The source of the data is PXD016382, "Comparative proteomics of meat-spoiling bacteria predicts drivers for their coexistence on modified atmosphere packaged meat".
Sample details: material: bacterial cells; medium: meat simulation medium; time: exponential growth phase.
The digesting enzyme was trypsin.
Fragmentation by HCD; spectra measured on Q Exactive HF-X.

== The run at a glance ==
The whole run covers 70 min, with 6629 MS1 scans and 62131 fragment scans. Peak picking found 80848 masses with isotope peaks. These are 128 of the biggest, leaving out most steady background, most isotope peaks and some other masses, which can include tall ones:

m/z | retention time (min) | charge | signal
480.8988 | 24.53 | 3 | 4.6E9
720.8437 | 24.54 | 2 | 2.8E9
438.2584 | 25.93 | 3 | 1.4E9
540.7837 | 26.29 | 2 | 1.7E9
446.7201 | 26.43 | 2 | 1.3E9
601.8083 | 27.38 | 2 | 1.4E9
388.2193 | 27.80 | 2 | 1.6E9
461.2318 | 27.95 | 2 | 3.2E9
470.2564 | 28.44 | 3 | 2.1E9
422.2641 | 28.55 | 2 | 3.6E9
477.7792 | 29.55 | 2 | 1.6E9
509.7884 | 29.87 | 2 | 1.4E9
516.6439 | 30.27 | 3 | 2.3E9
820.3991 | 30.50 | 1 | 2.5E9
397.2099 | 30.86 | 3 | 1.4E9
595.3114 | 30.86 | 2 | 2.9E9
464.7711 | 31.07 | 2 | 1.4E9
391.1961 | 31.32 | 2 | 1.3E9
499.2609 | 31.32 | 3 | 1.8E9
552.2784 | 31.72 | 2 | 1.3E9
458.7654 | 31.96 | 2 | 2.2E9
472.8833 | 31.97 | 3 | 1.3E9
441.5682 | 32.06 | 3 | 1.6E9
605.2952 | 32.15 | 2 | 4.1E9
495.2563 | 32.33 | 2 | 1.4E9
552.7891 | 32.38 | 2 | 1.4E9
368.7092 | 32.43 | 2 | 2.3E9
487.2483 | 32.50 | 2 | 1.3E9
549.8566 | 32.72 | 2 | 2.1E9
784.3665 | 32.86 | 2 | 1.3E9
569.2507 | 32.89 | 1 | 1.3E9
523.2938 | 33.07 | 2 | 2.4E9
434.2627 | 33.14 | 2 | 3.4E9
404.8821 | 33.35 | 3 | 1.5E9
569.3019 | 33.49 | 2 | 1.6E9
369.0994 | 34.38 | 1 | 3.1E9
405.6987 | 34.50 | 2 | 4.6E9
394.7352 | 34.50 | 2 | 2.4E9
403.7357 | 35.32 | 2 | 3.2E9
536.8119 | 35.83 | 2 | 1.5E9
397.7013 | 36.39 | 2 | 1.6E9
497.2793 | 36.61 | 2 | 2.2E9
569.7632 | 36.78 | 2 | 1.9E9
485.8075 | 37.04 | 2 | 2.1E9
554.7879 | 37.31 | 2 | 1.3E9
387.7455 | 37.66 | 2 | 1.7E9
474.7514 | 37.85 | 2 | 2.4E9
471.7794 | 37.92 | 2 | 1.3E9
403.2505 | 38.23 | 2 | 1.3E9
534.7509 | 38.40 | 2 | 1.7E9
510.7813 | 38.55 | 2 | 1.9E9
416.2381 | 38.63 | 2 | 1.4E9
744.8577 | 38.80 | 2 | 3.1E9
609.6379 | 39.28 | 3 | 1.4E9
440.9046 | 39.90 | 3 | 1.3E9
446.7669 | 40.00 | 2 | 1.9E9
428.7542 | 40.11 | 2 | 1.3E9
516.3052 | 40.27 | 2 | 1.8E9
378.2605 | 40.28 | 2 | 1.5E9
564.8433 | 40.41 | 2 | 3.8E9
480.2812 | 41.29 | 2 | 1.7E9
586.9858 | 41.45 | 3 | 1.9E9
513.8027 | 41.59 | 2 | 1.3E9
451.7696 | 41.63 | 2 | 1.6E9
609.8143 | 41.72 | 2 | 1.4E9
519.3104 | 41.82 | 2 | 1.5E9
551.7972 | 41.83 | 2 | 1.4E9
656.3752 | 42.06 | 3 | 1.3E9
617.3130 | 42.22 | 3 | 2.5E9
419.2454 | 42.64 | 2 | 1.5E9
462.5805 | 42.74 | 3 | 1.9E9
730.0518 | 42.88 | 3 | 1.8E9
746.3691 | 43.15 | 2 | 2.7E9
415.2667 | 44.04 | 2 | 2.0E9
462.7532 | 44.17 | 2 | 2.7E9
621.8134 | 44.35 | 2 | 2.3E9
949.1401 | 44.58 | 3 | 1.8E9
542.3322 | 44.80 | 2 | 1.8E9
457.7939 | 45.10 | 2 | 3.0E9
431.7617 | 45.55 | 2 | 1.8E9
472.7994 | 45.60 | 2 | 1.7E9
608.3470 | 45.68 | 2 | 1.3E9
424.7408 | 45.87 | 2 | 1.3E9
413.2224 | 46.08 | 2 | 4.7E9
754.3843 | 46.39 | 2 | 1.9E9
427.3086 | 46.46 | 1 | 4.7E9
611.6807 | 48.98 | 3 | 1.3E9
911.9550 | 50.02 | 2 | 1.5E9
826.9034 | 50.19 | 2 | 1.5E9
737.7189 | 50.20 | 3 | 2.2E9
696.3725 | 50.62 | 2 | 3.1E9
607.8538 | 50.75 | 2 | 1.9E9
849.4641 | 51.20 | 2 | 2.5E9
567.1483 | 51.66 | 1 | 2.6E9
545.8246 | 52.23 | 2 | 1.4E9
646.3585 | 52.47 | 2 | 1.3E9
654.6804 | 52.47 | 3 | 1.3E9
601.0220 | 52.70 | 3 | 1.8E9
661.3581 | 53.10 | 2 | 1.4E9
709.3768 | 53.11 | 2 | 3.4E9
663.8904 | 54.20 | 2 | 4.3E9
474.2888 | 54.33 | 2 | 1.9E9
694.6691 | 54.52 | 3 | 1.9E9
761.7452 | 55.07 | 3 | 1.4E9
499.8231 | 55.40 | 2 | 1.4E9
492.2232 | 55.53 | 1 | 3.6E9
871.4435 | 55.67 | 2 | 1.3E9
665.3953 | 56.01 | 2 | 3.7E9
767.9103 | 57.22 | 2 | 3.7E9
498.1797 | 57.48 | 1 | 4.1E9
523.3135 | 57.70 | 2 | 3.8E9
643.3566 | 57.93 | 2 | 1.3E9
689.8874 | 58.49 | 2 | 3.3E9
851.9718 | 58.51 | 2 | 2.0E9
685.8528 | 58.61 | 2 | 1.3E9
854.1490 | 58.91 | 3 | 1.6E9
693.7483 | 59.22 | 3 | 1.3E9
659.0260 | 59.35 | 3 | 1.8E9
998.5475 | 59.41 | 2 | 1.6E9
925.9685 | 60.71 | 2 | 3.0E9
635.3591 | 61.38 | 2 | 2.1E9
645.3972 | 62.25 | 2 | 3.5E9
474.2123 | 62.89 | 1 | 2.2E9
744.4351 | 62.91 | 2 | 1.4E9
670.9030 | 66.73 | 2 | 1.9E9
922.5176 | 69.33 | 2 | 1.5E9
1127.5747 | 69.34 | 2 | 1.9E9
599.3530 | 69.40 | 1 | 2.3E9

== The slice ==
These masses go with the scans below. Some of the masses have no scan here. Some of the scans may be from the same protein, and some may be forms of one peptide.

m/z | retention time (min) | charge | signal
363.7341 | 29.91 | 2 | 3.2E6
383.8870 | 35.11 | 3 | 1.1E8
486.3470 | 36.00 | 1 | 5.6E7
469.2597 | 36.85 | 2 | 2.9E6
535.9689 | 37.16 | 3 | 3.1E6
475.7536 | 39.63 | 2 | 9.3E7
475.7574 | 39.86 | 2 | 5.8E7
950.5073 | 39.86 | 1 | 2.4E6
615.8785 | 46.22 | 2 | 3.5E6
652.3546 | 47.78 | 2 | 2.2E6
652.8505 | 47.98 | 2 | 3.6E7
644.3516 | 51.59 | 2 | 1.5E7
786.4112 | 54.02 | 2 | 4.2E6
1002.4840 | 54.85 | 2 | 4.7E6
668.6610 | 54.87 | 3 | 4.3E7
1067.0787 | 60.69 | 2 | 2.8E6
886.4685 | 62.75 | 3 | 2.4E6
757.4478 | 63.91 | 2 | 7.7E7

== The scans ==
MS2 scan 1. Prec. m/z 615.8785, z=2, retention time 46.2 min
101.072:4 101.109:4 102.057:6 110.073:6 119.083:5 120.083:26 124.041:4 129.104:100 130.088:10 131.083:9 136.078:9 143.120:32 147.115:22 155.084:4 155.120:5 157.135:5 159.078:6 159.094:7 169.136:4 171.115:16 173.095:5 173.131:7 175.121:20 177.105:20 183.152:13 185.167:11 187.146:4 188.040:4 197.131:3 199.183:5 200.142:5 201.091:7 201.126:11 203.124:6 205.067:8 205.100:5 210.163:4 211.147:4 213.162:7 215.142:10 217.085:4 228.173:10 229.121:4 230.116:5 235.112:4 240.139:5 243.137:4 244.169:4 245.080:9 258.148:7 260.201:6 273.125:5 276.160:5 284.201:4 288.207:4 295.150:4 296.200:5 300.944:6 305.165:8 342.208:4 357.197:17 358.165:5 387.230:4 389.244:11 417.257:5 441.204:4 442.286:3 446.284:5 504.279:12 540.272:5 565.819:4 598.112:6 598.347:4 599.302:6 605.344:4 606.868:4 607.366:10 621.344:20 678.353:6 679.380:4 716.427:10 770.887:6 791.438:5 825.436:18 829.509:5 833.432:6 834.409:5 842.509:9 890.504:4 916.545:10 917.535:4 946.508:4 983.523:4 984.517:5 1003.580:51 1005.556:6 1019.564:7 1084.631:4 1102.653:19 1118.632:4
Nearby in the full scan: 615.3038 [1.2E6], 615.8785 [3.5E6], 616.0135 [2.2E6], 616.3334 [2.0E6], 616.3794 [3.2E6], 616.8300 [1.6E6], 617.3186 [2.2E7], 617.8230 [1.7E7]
Best match: KVSSLVLDLEK (almost certain, 99%)
From: YhgE/Pip domain-containing protein (RAK27_10525, A0AAW9JU87)
Ion assignments: 129.10 = y1-H2O, 1003.58 = y9, 147.12 = y1, 1102.65 = y10, 389.24 = y3, 916.55 = y8, 716.43 = y6, 228.17 = b2, 130.09 = y1-NH3, 607.37 = parent-NH3++, 842.51 = b8, 258.15 = y2-H2O, 102.06 = E immonium, 358.17 = int DLE, 829.51 = y7, 276.16 = y2, 101.11 = a1, 211.15 = b2-NH3, 342.21 = int LDL, 1084.63 = b10, 606.87 = parent-H2O++, 387.23 = int VSSL, 210.16 = b2-H2O

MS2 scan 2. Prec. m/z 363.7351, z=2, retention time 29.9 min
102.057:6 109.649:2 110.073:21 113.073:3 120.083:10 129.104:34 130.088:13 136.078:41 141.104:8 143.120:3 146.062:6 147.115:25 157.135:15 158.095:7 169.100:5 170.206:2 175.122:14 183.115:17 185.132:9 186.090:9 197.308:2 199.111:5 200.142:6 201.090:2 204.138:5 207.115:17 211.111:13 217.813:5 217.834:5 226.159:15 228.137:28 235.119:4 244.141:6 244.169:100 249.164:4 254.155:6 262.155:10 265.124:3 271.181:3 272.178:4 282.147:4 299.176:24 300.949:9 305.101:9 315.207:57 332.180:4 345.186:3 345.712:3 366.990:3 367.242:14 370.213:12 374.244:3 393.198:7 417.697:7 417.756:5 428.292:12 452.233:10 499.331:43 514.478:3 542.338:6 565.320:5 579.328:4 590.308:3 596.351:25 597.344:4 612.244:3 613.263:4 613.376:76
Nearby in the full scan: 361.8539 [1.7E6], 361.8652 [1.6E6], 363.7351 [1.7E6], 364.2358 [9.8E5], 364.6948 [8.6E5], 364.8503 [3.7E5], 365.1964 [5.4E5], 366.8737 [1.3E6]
Best match: INAIAPK (almost certain, 99%)
From: YhgE/Pip domain-containing protein (RAK27_10525, A0AAW9JU87)
Ion assignments: 244.17 = y2, 613.38 = y6, 315.21 = y3, 499.33 = y5, 129.10 = y1-H2O, 228.14 = b2, 147.12 = y1, 596.35 = y6-NH3, 299.18 = b3, 157.14 = int AI-CO, 226.16 = y2-H2O, 211.11 = b2-NH3, 130.09 = y1-NH3, 428.29 = y4, 370.21 = int NAIA, 186.09 = int NA, 185.13 = int AI, 141.10 = int AP-CO, 158.10 = int NA-CO, 200.14 = a2, 169.10 = int AP, 282.15 = b3-NH3, 271.18 = a3

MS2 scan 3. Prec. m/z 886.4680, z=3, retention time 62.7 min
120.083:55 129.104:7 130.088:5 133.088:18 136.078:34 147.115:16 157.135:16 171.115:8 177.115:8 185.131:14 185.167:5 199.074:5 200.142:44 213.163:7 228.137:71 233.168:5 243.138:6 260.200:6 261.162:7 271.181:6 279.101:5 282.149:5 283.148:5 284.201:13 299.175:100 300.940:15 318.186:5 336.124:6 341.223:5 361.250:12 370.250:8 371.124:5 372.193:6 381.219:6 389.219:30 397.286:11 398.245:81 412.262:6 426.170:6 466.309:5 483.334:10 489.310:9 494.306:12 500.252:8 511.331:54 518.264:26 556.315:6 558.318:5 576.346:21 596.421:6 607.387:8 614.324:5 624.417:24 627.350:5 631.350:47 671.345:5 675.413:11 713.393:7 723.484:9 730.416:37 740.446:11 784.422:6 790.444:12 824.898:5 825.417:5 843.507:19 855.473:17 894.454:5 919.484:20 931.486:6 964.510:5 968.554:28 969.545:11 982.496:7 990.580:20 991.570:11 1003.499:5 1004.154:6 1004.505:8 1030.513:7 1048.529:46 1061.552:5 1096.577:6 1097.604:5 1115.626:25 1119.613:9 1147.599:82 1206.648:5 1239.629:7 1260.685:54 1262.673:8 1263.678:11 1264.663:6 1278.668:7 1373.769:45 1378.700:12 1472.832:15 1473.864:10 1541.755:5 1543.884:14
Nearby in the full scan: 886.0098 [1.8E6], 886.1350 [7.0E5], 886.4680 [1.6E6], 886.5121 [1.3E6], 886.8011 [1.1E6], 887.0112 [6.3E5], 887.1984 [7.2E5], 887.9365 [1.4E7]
Best match: ALAGDKAIDLFYDGSEFLVLENQK isolated at M+1 (almost certain, 99%)
From: pyridoxal kinase (pdxK, A0AAW9K2D8)
Ion assignments: 120.08 = F immonium, 1260.69 = b12-H2O, 631.35 = y5, 730.42 = y6, 136.08 = Y immonium, 389.22 = y3, 968.55 = b10, 518.26 = y4, 1115.63 = b11, 990.58 = y8, 843.51 = y7, 855.47 = b9, 147.12 = y1, 157.14 = a2, 185.13 = b2, 1378.70 = y12, 1263.68 = y11, 740.45 = b8, 1119.61 = y9, 1004.51 = b19-H2O++, 500.25 = y4-H2O, 713.39 = y6-NH3, 129.10 = y1-H2O, 1278.67 = b12, 556.32 = b6, 372.19 = y3-NH3, 336.12 = int YDG, 426.17 = int FYD, 130.09 = y1-NH3, 1097.60 = b11-H2O, 1541.76 = y13, 824.90 = b16-H2O++, 1061.55 = b20-NH3++, 1206.65 = y10, 558.32 = b11++, 627.35 = b7, 614.32 = y5-NH3

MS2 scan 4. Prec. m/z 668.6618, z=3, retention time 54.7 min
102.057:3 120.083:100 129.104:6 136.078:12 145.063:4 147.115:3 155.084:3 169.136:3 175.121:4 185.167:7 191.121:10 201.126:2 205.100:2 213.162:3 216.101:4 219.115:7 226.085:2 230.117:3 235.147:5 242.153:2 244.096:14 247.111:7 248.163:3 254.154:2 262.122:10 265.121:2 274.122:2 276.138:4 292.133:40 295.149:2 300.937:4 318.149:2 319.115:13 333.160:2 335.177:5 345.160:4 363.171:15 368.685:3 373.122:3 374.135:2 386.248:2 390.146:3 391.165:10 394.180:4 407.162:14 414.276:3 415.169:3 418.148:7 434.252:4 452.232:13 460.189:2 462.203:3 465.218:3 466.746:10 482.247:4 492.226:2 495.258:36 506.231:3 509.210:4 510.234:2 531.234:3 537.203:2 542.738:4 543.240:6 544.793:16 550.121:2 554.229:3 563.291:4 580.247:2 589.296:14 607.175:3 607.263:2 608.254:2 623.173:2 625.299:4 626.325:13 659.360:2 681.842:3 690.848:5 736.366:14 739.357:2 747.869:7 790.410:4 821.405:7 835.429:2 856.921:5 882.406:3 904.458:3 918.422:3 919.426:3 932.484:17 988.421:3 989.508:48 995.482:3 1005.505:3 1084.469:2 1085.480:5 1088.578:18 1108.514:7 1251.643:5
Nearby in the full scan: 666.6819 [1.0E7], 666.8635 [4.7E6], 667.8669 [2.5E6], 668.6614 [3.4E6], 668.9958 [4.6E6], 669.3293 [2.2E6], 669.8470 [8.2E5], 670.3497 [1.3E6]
Best match: SGFAFNEYVGPVFHGGYR (almost certain, 99%)
From: pyridoxal kinase (pdxK, A0AAW9K2D8)
Ion assignments: 120.08 = F immonium, 989.51 = y9, 292.13 = b3, 495.26 = y9++, 1088.58 = y10, 932.48 = y8, 544.79 = y10++, 363.17 = b4, 244.10 = int NE, 407.16 = int NEY, 736.37 = y6, 589.30 = y5, 452.23 = y4, 626.33 = y11++, 136.08 = Y immonium, 191.12 = int FA-CO, 262.12 = int FN, 466.75 = y8++, 391.17 = int FNE, 219.12 = int FA, 747.87 = y13++, 821.41 = y14++, 1251.64 = y11, 690.85 = y12++, 856.92 = y15++, 335.18 = a4, 216.10 = int NE-CO, 345.16 = b4-H2O, 276.14 = int GFA, 175.12 = y1, 145.06 = b2, 554.23 = int FNEY, 368.69 = y6++, 681.84 = y12-H2O++, 462.20 = int AFNE, 102.06 = E immonium, 506.23 = int NEYV, 155.08 = int GP, 607.26 = b6-NH3, 274.12 = b3-H2O, 226.09 = int NE-H2O, 254.15 = int VGP, 333.16 = int AFN, 835.43 = y7, 492.23 = b5-H2O, 205.10 = int GF, 739.36 = y13-NH3++, 295.15 = y5++

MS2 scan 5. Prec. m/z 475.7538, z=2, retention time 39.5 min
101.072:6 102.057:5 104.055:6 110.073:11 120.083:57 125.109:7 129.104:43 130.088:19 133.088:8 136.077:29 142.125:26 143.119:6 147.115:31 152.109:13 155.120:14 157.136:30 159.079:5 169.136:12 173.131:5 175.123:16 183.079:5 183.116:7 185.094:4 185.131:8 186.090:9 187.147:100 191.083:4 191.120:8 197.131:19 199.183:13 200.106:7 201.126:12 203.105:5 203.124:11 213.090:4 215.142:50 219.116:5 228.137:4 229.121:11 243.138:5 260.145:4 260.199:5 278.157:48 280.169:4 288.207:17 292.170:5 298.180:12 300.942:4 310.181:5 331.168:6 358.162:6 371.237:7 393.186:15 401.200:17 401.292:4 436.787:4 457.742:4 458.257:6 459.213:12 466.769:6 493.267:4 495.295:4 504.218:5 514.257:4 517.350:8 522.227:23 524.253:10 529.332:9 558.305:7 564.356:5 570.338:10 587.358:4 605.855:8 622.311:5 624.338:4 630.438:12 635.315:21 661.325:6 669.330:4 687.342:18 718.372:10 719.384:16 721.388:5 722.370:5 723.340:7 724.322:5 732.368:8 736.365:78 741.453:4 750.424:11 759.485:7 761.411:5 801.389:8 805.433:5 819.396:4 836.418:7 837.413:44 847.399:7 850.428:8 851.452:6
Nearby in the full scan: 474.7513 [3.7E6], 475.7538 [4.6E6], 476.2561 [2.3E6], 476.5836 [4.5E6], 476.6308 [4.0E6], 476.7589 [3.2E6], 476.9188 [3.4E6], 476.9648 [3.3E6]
Best match: LTTLEDMK (almost certain, 99%)
From: pyridoxal kinase (pdxK, A0AAW9K2D8)
Ion assignments: 187.15 = a2, 736.37 = y6, 215.14 = b2, 278.16 = y2, 837.41 = y7, 129.10 = y1-H2O, 147.12 = y1, 522.23 = y4, 635.32 = y5, 197.13 = b2-H2O, 130.09 = y1-NH3, 393.19 = y3, 298.18 = b3-H2O, 459.21 = int TLED, 104.06 = M immonium, 504.22 = y4-H2O, 102.06 = E immonium, 819.40 = y7-H2O, 260.15 = y2-H2O

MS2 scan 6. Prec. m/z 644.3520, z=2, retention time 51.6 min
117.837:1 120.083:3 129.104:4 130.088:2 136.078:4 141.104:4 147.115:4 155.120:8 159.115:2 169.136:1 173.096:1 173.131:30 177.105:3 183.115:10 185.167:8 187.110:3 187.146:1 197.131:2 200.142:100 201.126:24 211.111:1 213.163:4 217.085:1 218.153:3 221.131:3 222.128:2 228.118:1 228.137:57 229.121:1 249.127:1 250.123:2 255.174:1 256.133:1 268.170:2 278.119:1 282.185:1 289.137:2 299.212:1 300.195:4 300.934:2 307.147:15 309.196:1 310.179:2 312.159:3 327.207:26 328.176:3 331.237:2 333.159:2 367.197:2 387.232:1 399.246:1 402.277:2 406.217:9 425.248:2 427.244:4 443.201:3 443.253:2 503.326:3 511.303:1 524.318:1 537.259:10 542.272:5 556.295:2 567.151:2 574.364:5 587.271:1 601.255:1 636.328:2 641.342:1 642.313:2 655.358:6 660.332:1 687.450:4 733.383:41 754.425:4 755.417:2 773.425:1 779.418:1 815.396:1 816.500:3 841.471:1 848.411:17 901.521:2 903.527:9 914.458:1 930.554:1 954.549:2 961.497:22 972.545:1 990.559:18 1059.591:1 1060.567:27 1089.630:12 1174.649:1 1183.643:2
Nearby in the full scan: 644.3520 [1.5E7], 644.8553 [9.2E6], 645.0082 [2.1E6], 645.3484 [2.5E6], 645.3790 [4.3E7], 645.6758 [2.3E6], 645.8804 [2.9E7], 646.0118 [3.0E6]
Best match: NIVIDPVMVC[Carbamidomethyl]K (almost certain, 99%)
From: pyridoxal kinase (pdxK, A0AAW9K2D8)
Ion assignments: 200.14 = a2, 228.14 = b2, 733.38 = y6, 1060.57 = y9, 327.21 = b3, 201.13 = int ID-CO, 961.50 = y8, 848.41 = y7, 307.15 = y2, 537.26 = y4, 406.22 = y3, 185.17 = int IV-CO, 147.12 = y1, 129.10 = y1-H2O, 427.24 = int PVMV, 213.16 = int IV, 328.18 = int PVM, 312.16 = int DPV, 443.20 = int DPVM, 197.13 = int PV, 310.18 = b3-NH3, 367.20 = y6++, 636.33 = y5, 289.14 = y2-H2O, 425.25 = int VIDP, 130.09 = y1-NH3, 299.21 = a3, 309.20 = b3-H2O, 587.27 = int PVMVC[Carbamidomethyl], 169.14 = int PV-CO, 211.11 = b2-NH3, 229.12 = int ID

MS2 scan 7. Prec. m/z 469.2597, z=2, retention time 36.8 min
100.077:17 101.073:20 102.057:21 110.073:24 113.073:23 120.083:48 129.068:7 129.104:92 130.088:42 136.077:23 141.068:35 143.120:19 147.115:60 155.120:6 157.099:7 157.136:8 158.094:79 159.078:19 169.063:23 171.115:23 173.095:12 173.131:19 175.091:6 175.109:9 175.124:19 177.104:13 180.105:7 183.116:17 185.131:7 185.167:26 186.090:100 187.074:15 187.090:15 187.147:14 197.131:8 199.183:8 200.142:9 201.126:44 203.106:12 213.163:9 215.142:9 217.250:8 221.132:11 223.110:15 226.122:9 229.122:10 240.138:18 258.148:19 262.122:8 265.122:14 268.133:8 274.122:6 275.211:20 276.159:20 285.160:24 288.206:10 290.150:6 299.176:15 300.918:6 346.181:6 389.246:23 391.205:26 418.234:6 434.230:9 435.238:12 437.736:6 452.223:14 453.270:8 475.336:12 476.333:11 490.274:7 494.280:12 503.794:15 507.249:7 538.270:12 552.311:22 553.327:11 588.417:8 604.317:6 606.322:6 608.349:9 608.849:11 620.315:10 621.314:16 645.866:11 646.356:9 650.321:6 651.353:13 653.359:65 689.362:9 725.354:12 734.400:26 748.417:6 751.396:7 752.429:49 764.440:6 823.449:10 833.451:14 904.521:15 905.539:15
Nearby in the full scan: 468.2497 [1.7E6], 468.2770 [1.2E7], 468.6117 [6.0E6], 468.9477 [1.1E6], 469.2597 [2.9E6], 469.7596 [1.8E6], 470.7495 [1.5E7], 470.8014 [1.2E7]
Best match: NAVTYLEK (almost certain, 99%)
From: YhgE/Pip domain-containing protein (RAK27_10525, A0AAW9JU87)
Ion assignments: 186.09 = b2, 129.10 = y1-H2O, 158.09 = a2, 653.36 = y5, 147.12 = y1, 752.43 = y6, 130.09 = y1-NH3, 285.16 = b3, 136.08 = Y immonium, 389.25 = y3, 169.06 = b2-NH3, 552.31 = y4, 102.06 = E immonium, 276.16 = y2, 258.15 = y2-H2O, 268.13 = b3-NH3, 507.25 = int TYLE

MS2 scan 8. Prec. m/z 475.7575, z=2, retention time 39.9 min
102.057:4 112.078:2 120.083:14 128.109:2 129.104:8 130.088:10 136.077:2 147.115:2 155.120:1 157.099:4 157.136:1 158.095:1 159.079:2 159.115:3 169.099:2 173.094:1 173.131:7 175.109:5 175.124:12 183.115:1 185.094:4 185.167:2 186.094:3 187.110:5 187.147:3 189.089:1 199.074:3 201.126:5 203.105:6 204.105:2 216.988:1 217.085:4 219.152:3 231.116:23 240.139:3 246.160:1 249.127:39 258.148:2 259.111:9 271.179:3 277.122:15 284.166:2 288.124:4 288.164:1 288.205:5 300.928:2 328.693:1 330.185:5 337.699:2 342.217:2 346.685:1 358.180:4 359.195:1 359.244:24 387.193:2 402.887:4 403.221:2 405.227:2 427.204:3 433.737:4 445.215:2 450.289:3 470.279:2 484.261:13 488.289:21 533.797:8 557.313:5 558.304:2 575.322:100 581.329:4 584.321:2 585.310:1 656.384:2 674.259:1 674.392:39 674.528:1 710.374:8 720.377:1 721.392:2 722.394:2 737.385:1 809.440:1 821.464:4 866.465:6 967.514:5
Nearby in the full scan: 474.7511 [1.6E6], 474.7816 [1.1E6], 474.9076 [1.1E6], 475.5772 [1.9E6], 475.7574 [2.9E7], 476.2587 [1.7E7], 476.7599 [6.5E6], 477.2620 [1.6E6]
Best match: EFVSEAIR (almost certain, 99%)
From: pyridoxal kinase (pdxK, A0AAW9K2D8)
Ion assignments: 575.32 = y5, 674.39 = y6, 249.13 = a2, 359.24 = y3, 488.29 = y4, 277.12 = b2, 120.08 = F immonium, 175.12 = y1, 259.11 = b2-H2O, 187.11 = int VS, 557.31 = y5-H2O, 288.21 = y2, 821.46 = y7, 288.12 = int SEA, 217.09 = int SE, 358.18 = b3-H2O, 102.06 = a1, 159.12 = int VS-CO, 199.07 = int SE-H2O, 271.18 = y2-NH3, 445.22 = b4-H2O, 656.38 = y6-H2O, 470.28 = y4-H2O, 342.22 = y3-NH3, 387.19 = int VSEA, 337.70 = y6++, 169.10 = int VS-H2O, 189.09 = int SE-CO, 158.10 = y1-NH3, 288.16 = y5++, 328.69 = y6-H2O++

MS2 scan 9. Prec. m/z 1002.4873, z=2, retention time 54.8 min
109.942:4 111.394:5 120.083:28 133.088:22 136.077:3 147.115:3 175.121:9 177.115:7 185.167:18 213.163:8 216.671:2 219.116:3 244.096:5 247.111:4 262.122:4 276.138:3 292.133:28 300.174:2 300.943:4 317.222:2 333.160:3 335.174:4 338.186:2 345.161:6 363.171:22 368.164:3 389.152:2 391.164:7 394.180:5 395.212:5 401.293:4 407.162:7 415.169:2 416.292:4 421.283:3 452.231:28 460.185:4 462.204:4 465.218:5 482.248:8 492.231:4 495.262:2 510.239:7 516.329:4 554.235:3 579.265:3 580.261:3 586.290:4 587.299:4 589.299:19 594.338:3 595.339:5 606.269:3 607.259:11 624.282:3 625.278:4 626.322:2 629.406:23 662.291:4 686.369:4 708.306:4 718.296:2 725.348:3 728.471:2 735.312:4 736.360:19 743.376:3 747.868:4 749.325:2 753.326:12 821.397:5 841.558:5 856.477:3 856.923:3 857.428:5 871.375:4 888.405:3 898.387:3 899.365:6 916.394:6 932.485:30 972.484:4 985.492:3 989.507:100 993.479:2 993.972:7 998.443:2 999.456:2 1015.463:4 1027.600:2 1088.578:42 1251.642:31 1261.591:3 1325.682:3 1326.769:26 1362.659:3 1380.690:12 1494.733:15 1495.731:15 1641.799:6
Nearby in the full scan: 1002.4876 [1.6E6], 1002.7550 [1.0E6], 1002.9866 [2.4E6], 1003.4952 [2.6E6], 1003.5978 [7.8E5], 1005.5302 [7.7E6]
Same neutral mass as scan 4, at another charge and at about the same time. Recurring here: scan 4's y9, y9++, y10, y11, y11++, y13++, y14++ and y15++.
Best match: SGFAFNEYVGPVFHGGYR (almost certain, 99%)
From: pyridoxal kinase (pdxK, A0AAW9K2D8)
Ion assignments: 989.51 = y9, 1088.58 = y10, 1251.64 = y11, 932.49 = y8, 292.13 = b3, 452.23 = y4, 120.08 = F immonium, 363.17 = b4, 736.36 = y6, 1495.73 = y13 isotope, 1494.73 = y13, 1380.69 = y12, 753.33 = b7, 607.26 = b6-NH3, 175.12 = y1, 482.25 = a5, 993.97 = parent-NH3++, 510.24 = b5, 391.16 = int FNE, 407.16 = int NEY, 916.39 = b8, 899.37 = b8-NH3, 345.16 = b4-H2O, 1641.80 = y14, 395.21 = y3, 821.40 = y14++, 857.43 = y15++ isotope, 244.10 = int NE, 462.20 = int AFNE, 335.17 = a4, 262.12 = int FN, 1015.46 = b9, 747.87 = y13++, 972.48 = y9-NH3, 735.31 = b7-H2O, 492.23 = b5-H2O, 219.12 = int FA, 136.08 = Y immonium, 624.28 = b6, 554.24 = int FNEY, 898.39 = b8-H2O, 276.14 = int GFA, 606.27 = b6-H2O, 333.16 = int AFN, 888.41 = a8, 856.92 = y15++, 338.19 = y2, 495.26 = y9++, 626.32 = y11++, 998.44 = b9-NH3, 993.48 = parent-H2O++, 389.15 = int NEY-H2O

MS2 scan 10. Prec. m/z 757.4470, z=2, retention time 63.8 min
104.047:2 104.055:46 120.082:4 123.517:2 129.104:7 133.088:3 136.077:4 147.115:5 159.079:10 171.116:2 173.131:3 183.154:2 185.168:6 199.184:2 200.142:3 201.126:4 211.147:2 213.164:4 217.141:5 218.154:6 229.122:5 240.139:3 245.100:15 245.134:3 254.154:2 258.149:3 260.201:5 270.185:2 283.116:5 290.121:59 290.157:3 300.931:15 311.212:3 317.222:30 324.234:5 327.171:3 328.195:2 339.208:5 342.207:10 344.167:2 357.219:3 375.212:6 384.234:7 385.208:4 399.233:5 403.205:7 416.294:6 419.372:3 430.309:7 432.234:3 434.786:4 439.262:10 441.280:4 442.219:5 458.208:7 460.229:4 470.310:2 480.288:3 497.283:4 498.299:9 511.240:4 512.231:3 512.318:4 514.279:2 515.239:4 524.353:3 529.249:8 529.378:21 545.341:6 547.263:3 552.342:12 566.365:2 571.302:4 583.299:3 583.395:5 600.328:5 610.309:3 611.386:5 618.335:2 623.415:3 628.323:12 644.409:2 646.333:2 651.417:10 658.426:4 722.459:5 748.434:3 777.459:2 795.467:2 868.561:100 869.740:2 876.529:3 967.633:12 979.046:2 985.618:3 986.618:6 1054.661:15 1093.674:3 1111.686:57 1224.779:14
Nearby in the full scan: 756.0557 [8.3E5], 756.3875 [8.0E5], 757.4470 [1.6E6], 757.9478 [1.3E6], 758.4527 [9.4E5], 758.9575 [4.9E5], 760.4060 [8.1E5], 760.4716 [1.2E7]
Best match: TGMLGSVPIIDLVAK (almost certain, 99%)
From: pyridoxal kinase (pdxK, A0AAW9K2D8)
Ion assignments: 868.56 = y8, 290.12 = b3, 1111.69 = y11, 104.06 = M immonium, 317.22 = y3, 1054.66 = y10, 1224.78 = y12, 967.63 = y9, 628.32 = b7-H2O, 342.21 = int IID, 651.42 = int PIIDLV, 159.08 = b2, 439.26 = int PIID, 529.25 = b6-H2O, 430.31 = y4, 129.10 = y1-H2O, 403.21 = b4, 218.15 = y2, 185.17 = int LV-CO, 545.34 = y5, 375.21 = a4, 442.22 = b5-H2O, 147.12 = y1, 229.12 = int ID, 399.23 = int DLVA, 217.14 = int ML-CO, 324.23 = int PII, 658.43 = y6, 201.13 = y2-NH3, 213.16 = int LV, 434.79 = y8++, 441.28 = int IDLV, 460.23 = b5, 748.43 = parent-H2O++, 258.15 = int LGS, 432.23 = a5, 240.14 = int LGS-H2O, 245.13 = int ML, 547.26 = b6, 200.14 = y2-H2O, 1093.67 = y11-H2O, 357.22 = int LGSV, 618.34 = a7, 183.15 = int PI-CO, 646.33 = b7, 211.15 = int PI, 171.12 = int LG

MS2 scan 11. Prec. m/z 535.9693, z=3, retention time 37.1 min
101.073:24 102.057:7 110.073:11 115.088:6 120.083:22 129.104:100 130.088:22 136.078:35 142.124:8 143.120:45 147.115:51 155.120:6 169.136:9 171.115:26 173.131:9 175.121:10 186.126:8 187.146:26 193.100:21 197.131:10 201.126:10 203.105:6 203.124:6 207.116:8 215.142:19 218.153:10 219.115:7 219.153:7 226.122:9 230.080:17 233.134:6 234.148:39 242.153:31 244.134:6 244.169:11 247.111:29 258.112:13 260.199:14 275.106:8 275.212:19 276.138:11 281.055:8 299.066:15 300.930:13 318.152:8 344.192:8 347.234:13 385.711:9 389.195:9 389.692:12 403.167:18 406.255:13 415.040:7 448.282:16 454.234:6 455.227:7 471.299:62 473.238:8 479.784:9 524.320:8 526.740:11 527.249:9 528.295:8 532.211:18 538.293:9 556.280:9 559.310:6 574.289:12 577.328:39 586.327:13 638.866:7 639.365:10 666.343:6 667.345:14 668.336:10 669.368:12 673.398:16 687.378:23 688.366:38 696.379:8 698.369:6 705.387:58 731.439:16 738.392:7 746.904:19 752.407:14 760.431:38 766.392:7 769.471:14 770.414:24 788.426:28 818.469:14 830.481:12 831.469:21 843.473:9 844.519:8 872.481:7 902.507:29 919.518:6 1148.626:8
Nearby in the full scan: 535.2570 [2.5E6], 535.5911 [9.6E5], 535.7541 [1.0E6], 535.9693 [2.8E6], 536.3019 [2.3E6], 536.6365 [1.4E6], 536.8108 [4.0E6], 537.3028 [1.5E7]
Best match: ITDKGATTLQETISK (almost certain, 99%)
From: YhgE/Pip domain-containing protein (RAK27_10525, A0AAW9JU87)
Ion assignments: 129.10 = y1-H2O, 705.39 = y6, 147.12 = y1, 577.33 = y5, 234.15 = y2, 688.37 = y6-NH3, 788.43 = b8, 187.15 = a2, 770.41 = b8-H2O, 101.07 = Q immonium, 687.38 = b7, 130.09 = y1-NH3, 215.14 = b2, 746.90 = y14++, 448.28 = y4, 818.47 = y7, 586.33 = b6, 347.23 = y3, 669.37 = b7-H2O, 197.13 = b2-H2O, 639.37 = y12++ isotope, 385.71 = b8-H2O++, 1148.63 = y11, 344.19 = b7++, 696.38 = y13++, 102.06 = E immonium, 638.87 = y12++, 738.39 = y14-NH3++, 559.31 = y5-H2O, 919.52 = y8
Probably co-isolated: GIAASDGVAIAK, charge 2, m/z 536.81; its peaks: 171.12 = b2, 218.15 = y2, 242.15 = b3, 673.40 = y7, 760.43 = y8, 831.47 = y9, 902.51 = y10

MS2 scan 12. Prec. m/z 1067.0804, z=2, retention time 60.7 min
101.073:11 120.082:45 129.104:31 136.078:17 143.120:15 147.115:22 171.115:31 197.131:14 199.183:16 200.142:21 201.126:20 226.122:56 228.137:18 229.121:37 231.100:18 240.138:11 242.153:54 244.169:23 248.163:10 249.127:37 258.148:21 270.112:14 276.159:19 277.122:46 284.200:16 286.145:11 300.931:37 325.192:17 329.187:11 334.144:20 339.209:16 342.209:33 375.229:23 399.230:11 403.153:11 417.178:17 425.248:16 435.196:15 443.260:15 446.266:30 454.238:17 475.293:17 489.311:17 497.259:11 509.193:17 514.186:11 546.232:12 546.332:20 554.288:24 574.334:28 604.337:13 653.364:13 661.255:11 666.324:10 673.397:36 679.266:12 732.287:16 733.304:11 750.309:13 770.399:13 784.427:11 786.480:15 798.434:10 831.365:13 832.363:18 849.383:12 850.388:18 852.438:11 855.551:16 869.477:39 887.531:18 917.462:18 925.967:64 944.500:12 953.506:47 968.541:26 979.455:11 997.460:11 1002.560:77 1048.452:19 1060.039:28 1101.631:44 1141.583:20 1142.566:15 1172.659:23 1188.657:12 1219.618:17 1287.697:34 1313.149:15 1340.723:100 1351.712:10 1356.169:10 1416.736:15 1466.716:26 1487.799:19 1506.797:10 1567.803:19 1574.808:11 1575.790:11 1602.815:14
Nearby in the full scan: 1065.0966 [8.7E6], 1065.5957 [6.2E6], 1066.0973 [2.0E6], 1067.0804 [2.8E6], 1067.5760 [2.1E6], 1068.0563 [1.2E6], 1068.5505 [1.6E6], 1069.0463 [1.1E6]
Best match: NLPQIDTYTQEILDLQTK (highly likely, 90%)
From: YhgE/Pip domain-containing protein (RAK27_10525, A0AAW9JU87)
Ion assignments: 953.51 = y16++, 129.10 = y1-H2O, 147.12 = y1, 200.14 = a2, 1567.80 = y13, 228.14 = b2, 489.31 = y4, 136.08 = Y immonium, 325.19 = b3, 604.34 = y5, 1188.66 = y10, 944.50 = y16-H2O++, 101.07 = Q immonium, 248.16 = y2

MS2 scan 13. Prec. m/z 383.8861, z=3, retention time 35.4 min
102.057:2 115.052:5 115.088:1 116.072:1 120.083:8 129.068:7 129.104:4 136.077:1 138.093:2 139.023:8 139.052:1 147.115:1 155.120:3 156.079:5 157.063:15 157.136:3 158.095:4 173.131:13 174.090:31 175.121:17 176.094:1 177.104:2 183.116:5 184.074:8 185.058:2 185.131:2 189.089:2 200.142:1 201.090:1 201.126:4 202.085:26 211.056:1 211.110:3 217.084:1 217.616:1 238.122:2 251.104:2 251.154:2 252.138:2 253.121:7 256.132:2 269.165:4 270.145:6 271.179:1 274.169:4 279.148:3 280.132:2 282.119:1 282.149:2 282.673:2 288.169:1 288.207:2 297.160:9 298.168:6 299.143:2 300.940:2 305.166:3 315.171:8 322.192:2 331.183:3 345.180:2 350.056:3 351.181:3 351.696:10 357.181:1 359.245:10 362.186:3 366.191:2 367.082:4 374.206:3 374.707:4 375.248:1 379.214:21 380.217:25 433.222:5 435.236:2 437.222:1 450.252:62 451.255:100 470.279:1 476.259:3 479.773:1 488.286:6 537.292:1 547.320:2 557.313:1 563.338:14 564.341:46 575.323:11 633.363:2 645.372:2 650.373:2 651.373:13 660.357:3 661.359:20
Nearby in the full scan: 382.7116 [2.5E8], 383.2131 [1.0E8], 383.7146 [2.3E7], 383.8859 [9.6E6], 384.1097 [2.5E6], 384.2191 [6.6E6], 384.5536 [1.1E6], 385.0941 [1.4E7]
Compared with scan 8, the neutral mass is about 199.14 Da heavier. The peaks in common include that scan's y1, y2, y3 and y4. Shifted by that mass: scan 8's b2 to 476.26 (b4 here).
Best match: AKEFVSEAIR (highly likely, 90%)
From: pyridoxal kinase (pdxK, A0AAW9K2D8)
Ion assignments: 175.12 = y1, 575.32 = b5, 359.25 = y3, 120.08 = F immonium, 488.29 = y4, 183.12 = b2-NH3, 158.10 = y1-NH3, 476.26 = b4, 102.06 = E immonium, 288.21 = y2, 557.31 = b5-H2O, 470.28 = y4-H2O, 288.17 = b5++, 200.14 = b2, 271.18 = y2-NH3
Probably co-isolated: NSIAGFR, charge 2, m/z 382.71; its peaks: 202.09 = b2, 315.17 = b3, 322.19 = y2, 379.21 = y3, 450.25 = y4, 563.34 = y5, 650.37 = y6

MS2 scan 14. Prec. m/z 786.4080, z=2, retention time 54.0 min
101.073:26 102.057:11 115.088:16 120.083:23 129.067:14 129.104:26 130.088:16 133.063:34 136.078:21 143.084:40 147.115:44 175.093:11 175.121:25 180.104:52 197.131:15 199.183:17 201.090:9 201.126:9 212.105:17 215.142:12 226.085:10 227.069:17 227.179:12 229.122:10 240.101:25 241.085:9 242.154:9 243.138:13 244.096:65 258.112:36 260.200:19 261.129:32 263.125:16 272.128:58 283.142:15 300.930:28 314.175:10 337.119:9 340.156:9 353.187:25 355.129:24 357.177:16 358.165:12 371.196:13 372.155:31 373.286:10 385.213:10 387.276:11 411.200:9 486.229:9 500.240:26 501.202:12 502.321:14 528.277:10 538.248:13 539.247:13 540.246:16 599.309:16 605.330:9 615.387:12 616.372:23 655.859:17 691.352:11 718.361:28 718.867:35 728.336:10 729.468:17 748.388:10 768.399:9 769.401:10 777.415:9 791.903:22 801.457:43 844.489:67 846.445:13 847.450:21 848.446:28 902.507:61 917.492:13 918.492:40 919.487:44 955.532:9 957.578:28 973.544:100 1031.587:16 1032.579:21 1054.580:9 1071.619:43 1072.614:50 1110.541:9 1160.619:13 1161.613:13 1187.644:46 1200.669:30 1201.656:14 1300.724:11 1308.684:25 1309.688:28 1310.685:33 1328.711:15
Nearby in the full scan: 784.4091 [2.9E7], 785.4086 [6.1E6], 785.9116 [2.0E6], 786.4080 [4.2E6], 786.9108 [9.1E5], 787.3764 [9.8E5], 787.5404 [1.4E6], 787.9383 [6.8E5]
Best match: DQQENIDLNELIK (almost certain, 99%)
From: YhgE/Pip domain-containing protein (RAK27_10525, A0AAW9JU87)
Ion assignments: 844.49 = y7, 244.10 = b2, 1072.61 = y9 isotope, 147.12 = y1, 1071.62 = y9, 1310.69 = y11-H2O, 372.16 = b3, 1200.67 = y10, 957.58 = y8, 129.10 = y1-H2O, 101.07 = Q immonium, 355.13 = b3-NH3, 616.37 = y5, 260.20 = y2, 227.07 = b2-NH3, 729.47 = y6, 655.86 = y11-H2O++, 130.09 = y1-NH3, 1328.71 = y11, 502.32 = y4, 501.20 = b4, 102.06 = E immonium, 728.34 = b6, 226.09 = b2-H2O, 373.29 = y3, 1054.58 = y9-NH3, 777.42 = parent-H2O++

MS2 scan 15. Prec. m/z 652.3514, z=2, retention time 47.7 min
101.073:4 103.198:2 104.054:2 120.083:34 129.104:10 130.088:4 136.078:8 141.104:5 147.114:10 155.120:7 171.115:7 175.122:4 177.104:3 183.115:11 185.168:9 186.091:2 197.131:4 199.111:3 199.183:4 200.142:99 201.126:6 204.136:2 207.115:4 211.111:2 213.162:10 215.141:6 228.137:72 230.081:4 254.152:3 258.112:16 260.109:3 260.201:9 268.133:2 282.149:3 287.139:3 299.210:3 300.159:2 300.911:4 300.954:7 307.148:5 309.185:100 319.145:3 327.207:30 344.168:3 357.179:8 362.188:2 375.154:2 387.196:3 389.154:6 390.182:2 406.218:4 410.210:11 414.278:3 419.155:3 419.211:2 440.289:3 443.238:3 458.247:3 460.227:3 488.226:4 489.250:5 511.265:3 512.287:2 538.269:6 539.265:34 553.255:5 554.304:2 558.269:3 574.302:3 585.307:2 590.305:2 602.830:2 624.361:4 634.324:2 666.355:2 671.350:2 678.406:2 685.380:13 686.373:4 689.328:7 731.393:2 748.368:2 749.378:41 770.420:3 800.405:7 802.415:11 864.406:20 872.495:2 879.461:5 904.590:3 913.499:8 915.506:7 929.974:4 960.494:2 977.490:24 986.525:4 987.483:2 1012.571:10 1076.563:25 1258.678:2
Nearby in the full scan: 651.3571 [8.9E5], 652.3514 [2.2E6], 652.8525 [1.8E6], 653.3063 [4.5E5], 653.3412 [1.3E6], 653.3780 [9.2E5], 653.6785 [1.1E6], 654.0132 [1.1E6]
Against scan 6, this peptide measures about 16.00 Da heavier. Shared peaks include that scan's b2, b3, y1, y2 and y3. Shifted by that mass: that scan's y4 to 553.26, y6 to 749.38, y7 to 864.41, y8 to 977.49, y9 to 1076.56.
Best match: NIVIDPVM[Oxidation]VC[Carbamidomethyl]K (almost certain, 99%)
From: pyridoxal kinase (pdxK, A0AAW9K2D8)
Ion assignments: 200.14 = a2, 228.14 = b2, 749.38 = y6, 327.21 = b3, 1076.56 = y9, 977.49 = y8, 864.41 = y7, 685.38 = y6-CH4SO, 147.11 = y1, 129.10 = y1-H2O, 913.50 = y8-CH4SO, 800.41 = y7-CH4SO, 307.15 = y2, 553.26 = y4, 489.25 = y8++, 406.22 = y3, 130.09 = y1-NH3, 443.24 = int PVM[Oxidation]V, 344.17 = int PVM[Oxidation], 299.21 = a3, 440.29 = b4, 104.05 = M immonium, 211.11 = b2-NH3
Probably co-isolated: GFNALLDEQAAR, charge 2, m/z 652.84; its peaks: 175.12 = y1, 319.15 = b3, 390.18 = b4, 574.30 = y5, 689.33 = y6, 802.42 = y7, 915.51 = y8

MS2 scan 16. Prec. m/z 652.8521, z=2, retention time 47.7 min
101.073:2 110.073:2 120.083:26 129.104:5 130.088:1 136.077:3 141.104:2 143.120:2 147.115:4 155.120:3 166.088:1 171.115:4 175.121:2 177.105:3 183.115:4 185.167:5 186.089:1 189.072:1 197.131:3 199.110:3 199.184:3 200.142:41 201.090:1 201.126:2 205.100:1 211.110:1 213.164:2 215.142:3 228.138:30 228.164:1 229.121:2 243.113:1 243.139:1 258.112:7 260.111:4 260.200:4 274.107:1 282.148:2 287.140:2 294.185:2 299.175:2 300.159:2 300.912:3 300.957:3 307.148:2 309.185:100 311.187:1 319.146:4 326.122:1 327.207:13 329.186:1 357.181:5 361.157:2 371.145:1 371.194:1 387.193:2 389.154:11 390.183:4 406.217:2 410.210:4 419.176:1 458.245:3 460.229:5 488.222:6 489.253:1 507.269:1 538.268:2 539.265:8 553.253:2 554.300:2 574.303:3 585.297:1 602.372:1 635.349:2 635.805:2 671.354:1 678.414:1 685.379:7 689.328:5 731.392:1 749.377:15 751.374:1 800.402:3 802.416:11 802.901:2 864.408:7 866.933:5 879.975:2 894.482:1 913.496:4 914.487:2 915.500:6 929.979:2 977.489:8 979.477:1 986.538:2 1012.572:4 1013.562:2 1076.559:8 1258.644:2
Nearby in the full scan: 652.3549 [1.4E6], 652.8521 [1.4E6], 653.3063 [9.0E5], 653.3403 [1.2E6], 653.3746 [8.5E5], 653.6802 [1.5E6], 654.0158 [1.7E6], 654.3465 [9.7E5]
Best match: NIVIDPVM[Oxidation]VC[Carbamidomethyl]K isolated at M+1 (almost certain, 99%)
From: pyridoxal kinase (pdxK, A0AAW9K2D8)
Ion assignments: 200.14 = a2, 228.14 = b2, 749.38 = y6, 327.21 = b3, 1076.56 = y9, 977.49 = y8, 864.41 = y7, 685.38 = y6-CH4SO, 129.10 = y1-H2O, 147.12 = y1, 913.50 = y8-CH4SO, 553.25 = y4, 406.22 = y3, 307.15 = y2, 635.35 = b6-NH3, 489.25 = y8++, 211.11 = b2-NH3, 130.09 = y1-NH3

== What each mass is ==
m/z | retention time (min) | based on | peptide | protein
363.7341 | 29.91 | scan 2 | INAIAPK | YhgE/Pip domain-containing protein (A0AAW9JU87)
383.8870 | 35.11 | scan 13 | AKEFVSEAIR | pdxK
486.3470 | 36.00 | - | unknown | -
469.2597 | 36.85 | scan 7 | NAVTYLEK | YhgE/Pip domain-containing protein (A0AAW9JU87)
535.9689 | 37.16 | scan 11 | ITDKGATTLQETISK | YhgE/Pip domain-containing protein (A0AAW9JU87)
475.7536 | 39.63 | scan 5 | LTTLEDMK | pdxK
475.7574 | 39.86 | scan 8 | EFVSEAIR | pdxK
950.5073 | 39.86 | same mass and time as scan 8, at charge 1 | EFVSEAIR | pdxK
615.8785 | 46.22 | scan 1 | KVSSLVLDLEK | YhgE/Pip domain-containing protein (A0AAW9JU87)
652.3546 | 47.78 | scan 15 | NIVIDPVM[Oxidation]VC[Carbamidomethyl]K | pdxK
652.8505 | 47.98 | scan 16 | NIVIDPVM[Oxidation]VC[Carbamidomethyl]K isolated at M+1 | pdxK
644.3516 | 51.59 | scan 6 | NIVIDPVMVC[Carbamidomethyl]K | pdxK
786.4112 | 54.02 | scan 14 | DQQENIDLNELIK | YhgE/Pip domain-containing protein (A0AAW9JU87)
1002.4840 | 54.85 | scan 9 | SGFAFNEYVGPVFHGGYR | pdxK
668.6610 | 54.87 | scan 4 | SGFAFNEYVGPVFHGGYR | pdxK
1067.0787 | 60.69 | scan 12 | NLPQIDTYTQEILDLQTK | YhgE/Pip domain-containing protein (A0AAW9JU87)
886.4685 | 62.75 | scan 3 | ALAGDKAIDLFYDGSEFLVLENQK isolated at M+1 | pdxK
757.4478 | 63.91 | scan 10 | TGMLGSVPIIDLVAK | pdxK

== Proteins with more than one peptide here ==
- Scans 1, 2, 7, 11, 12 and 14: 6 peptides of YhgE/Pip domain-containing protein (RAK27_10525, A0AAW9JU87). These scans cover residues 145-166, 196-224, 535-542 and 653-665 of its 900 residues.
- Scans 3, 4, 5, 6, 8, 9, 10, 13, 15 and 16: 7 peptides of pyridoxal kinase (pdxK, A0AAW9K2D8). These scans cover residues 81-95, 104-114, 155-162, 183-206 and 240-267 of its 274 residues.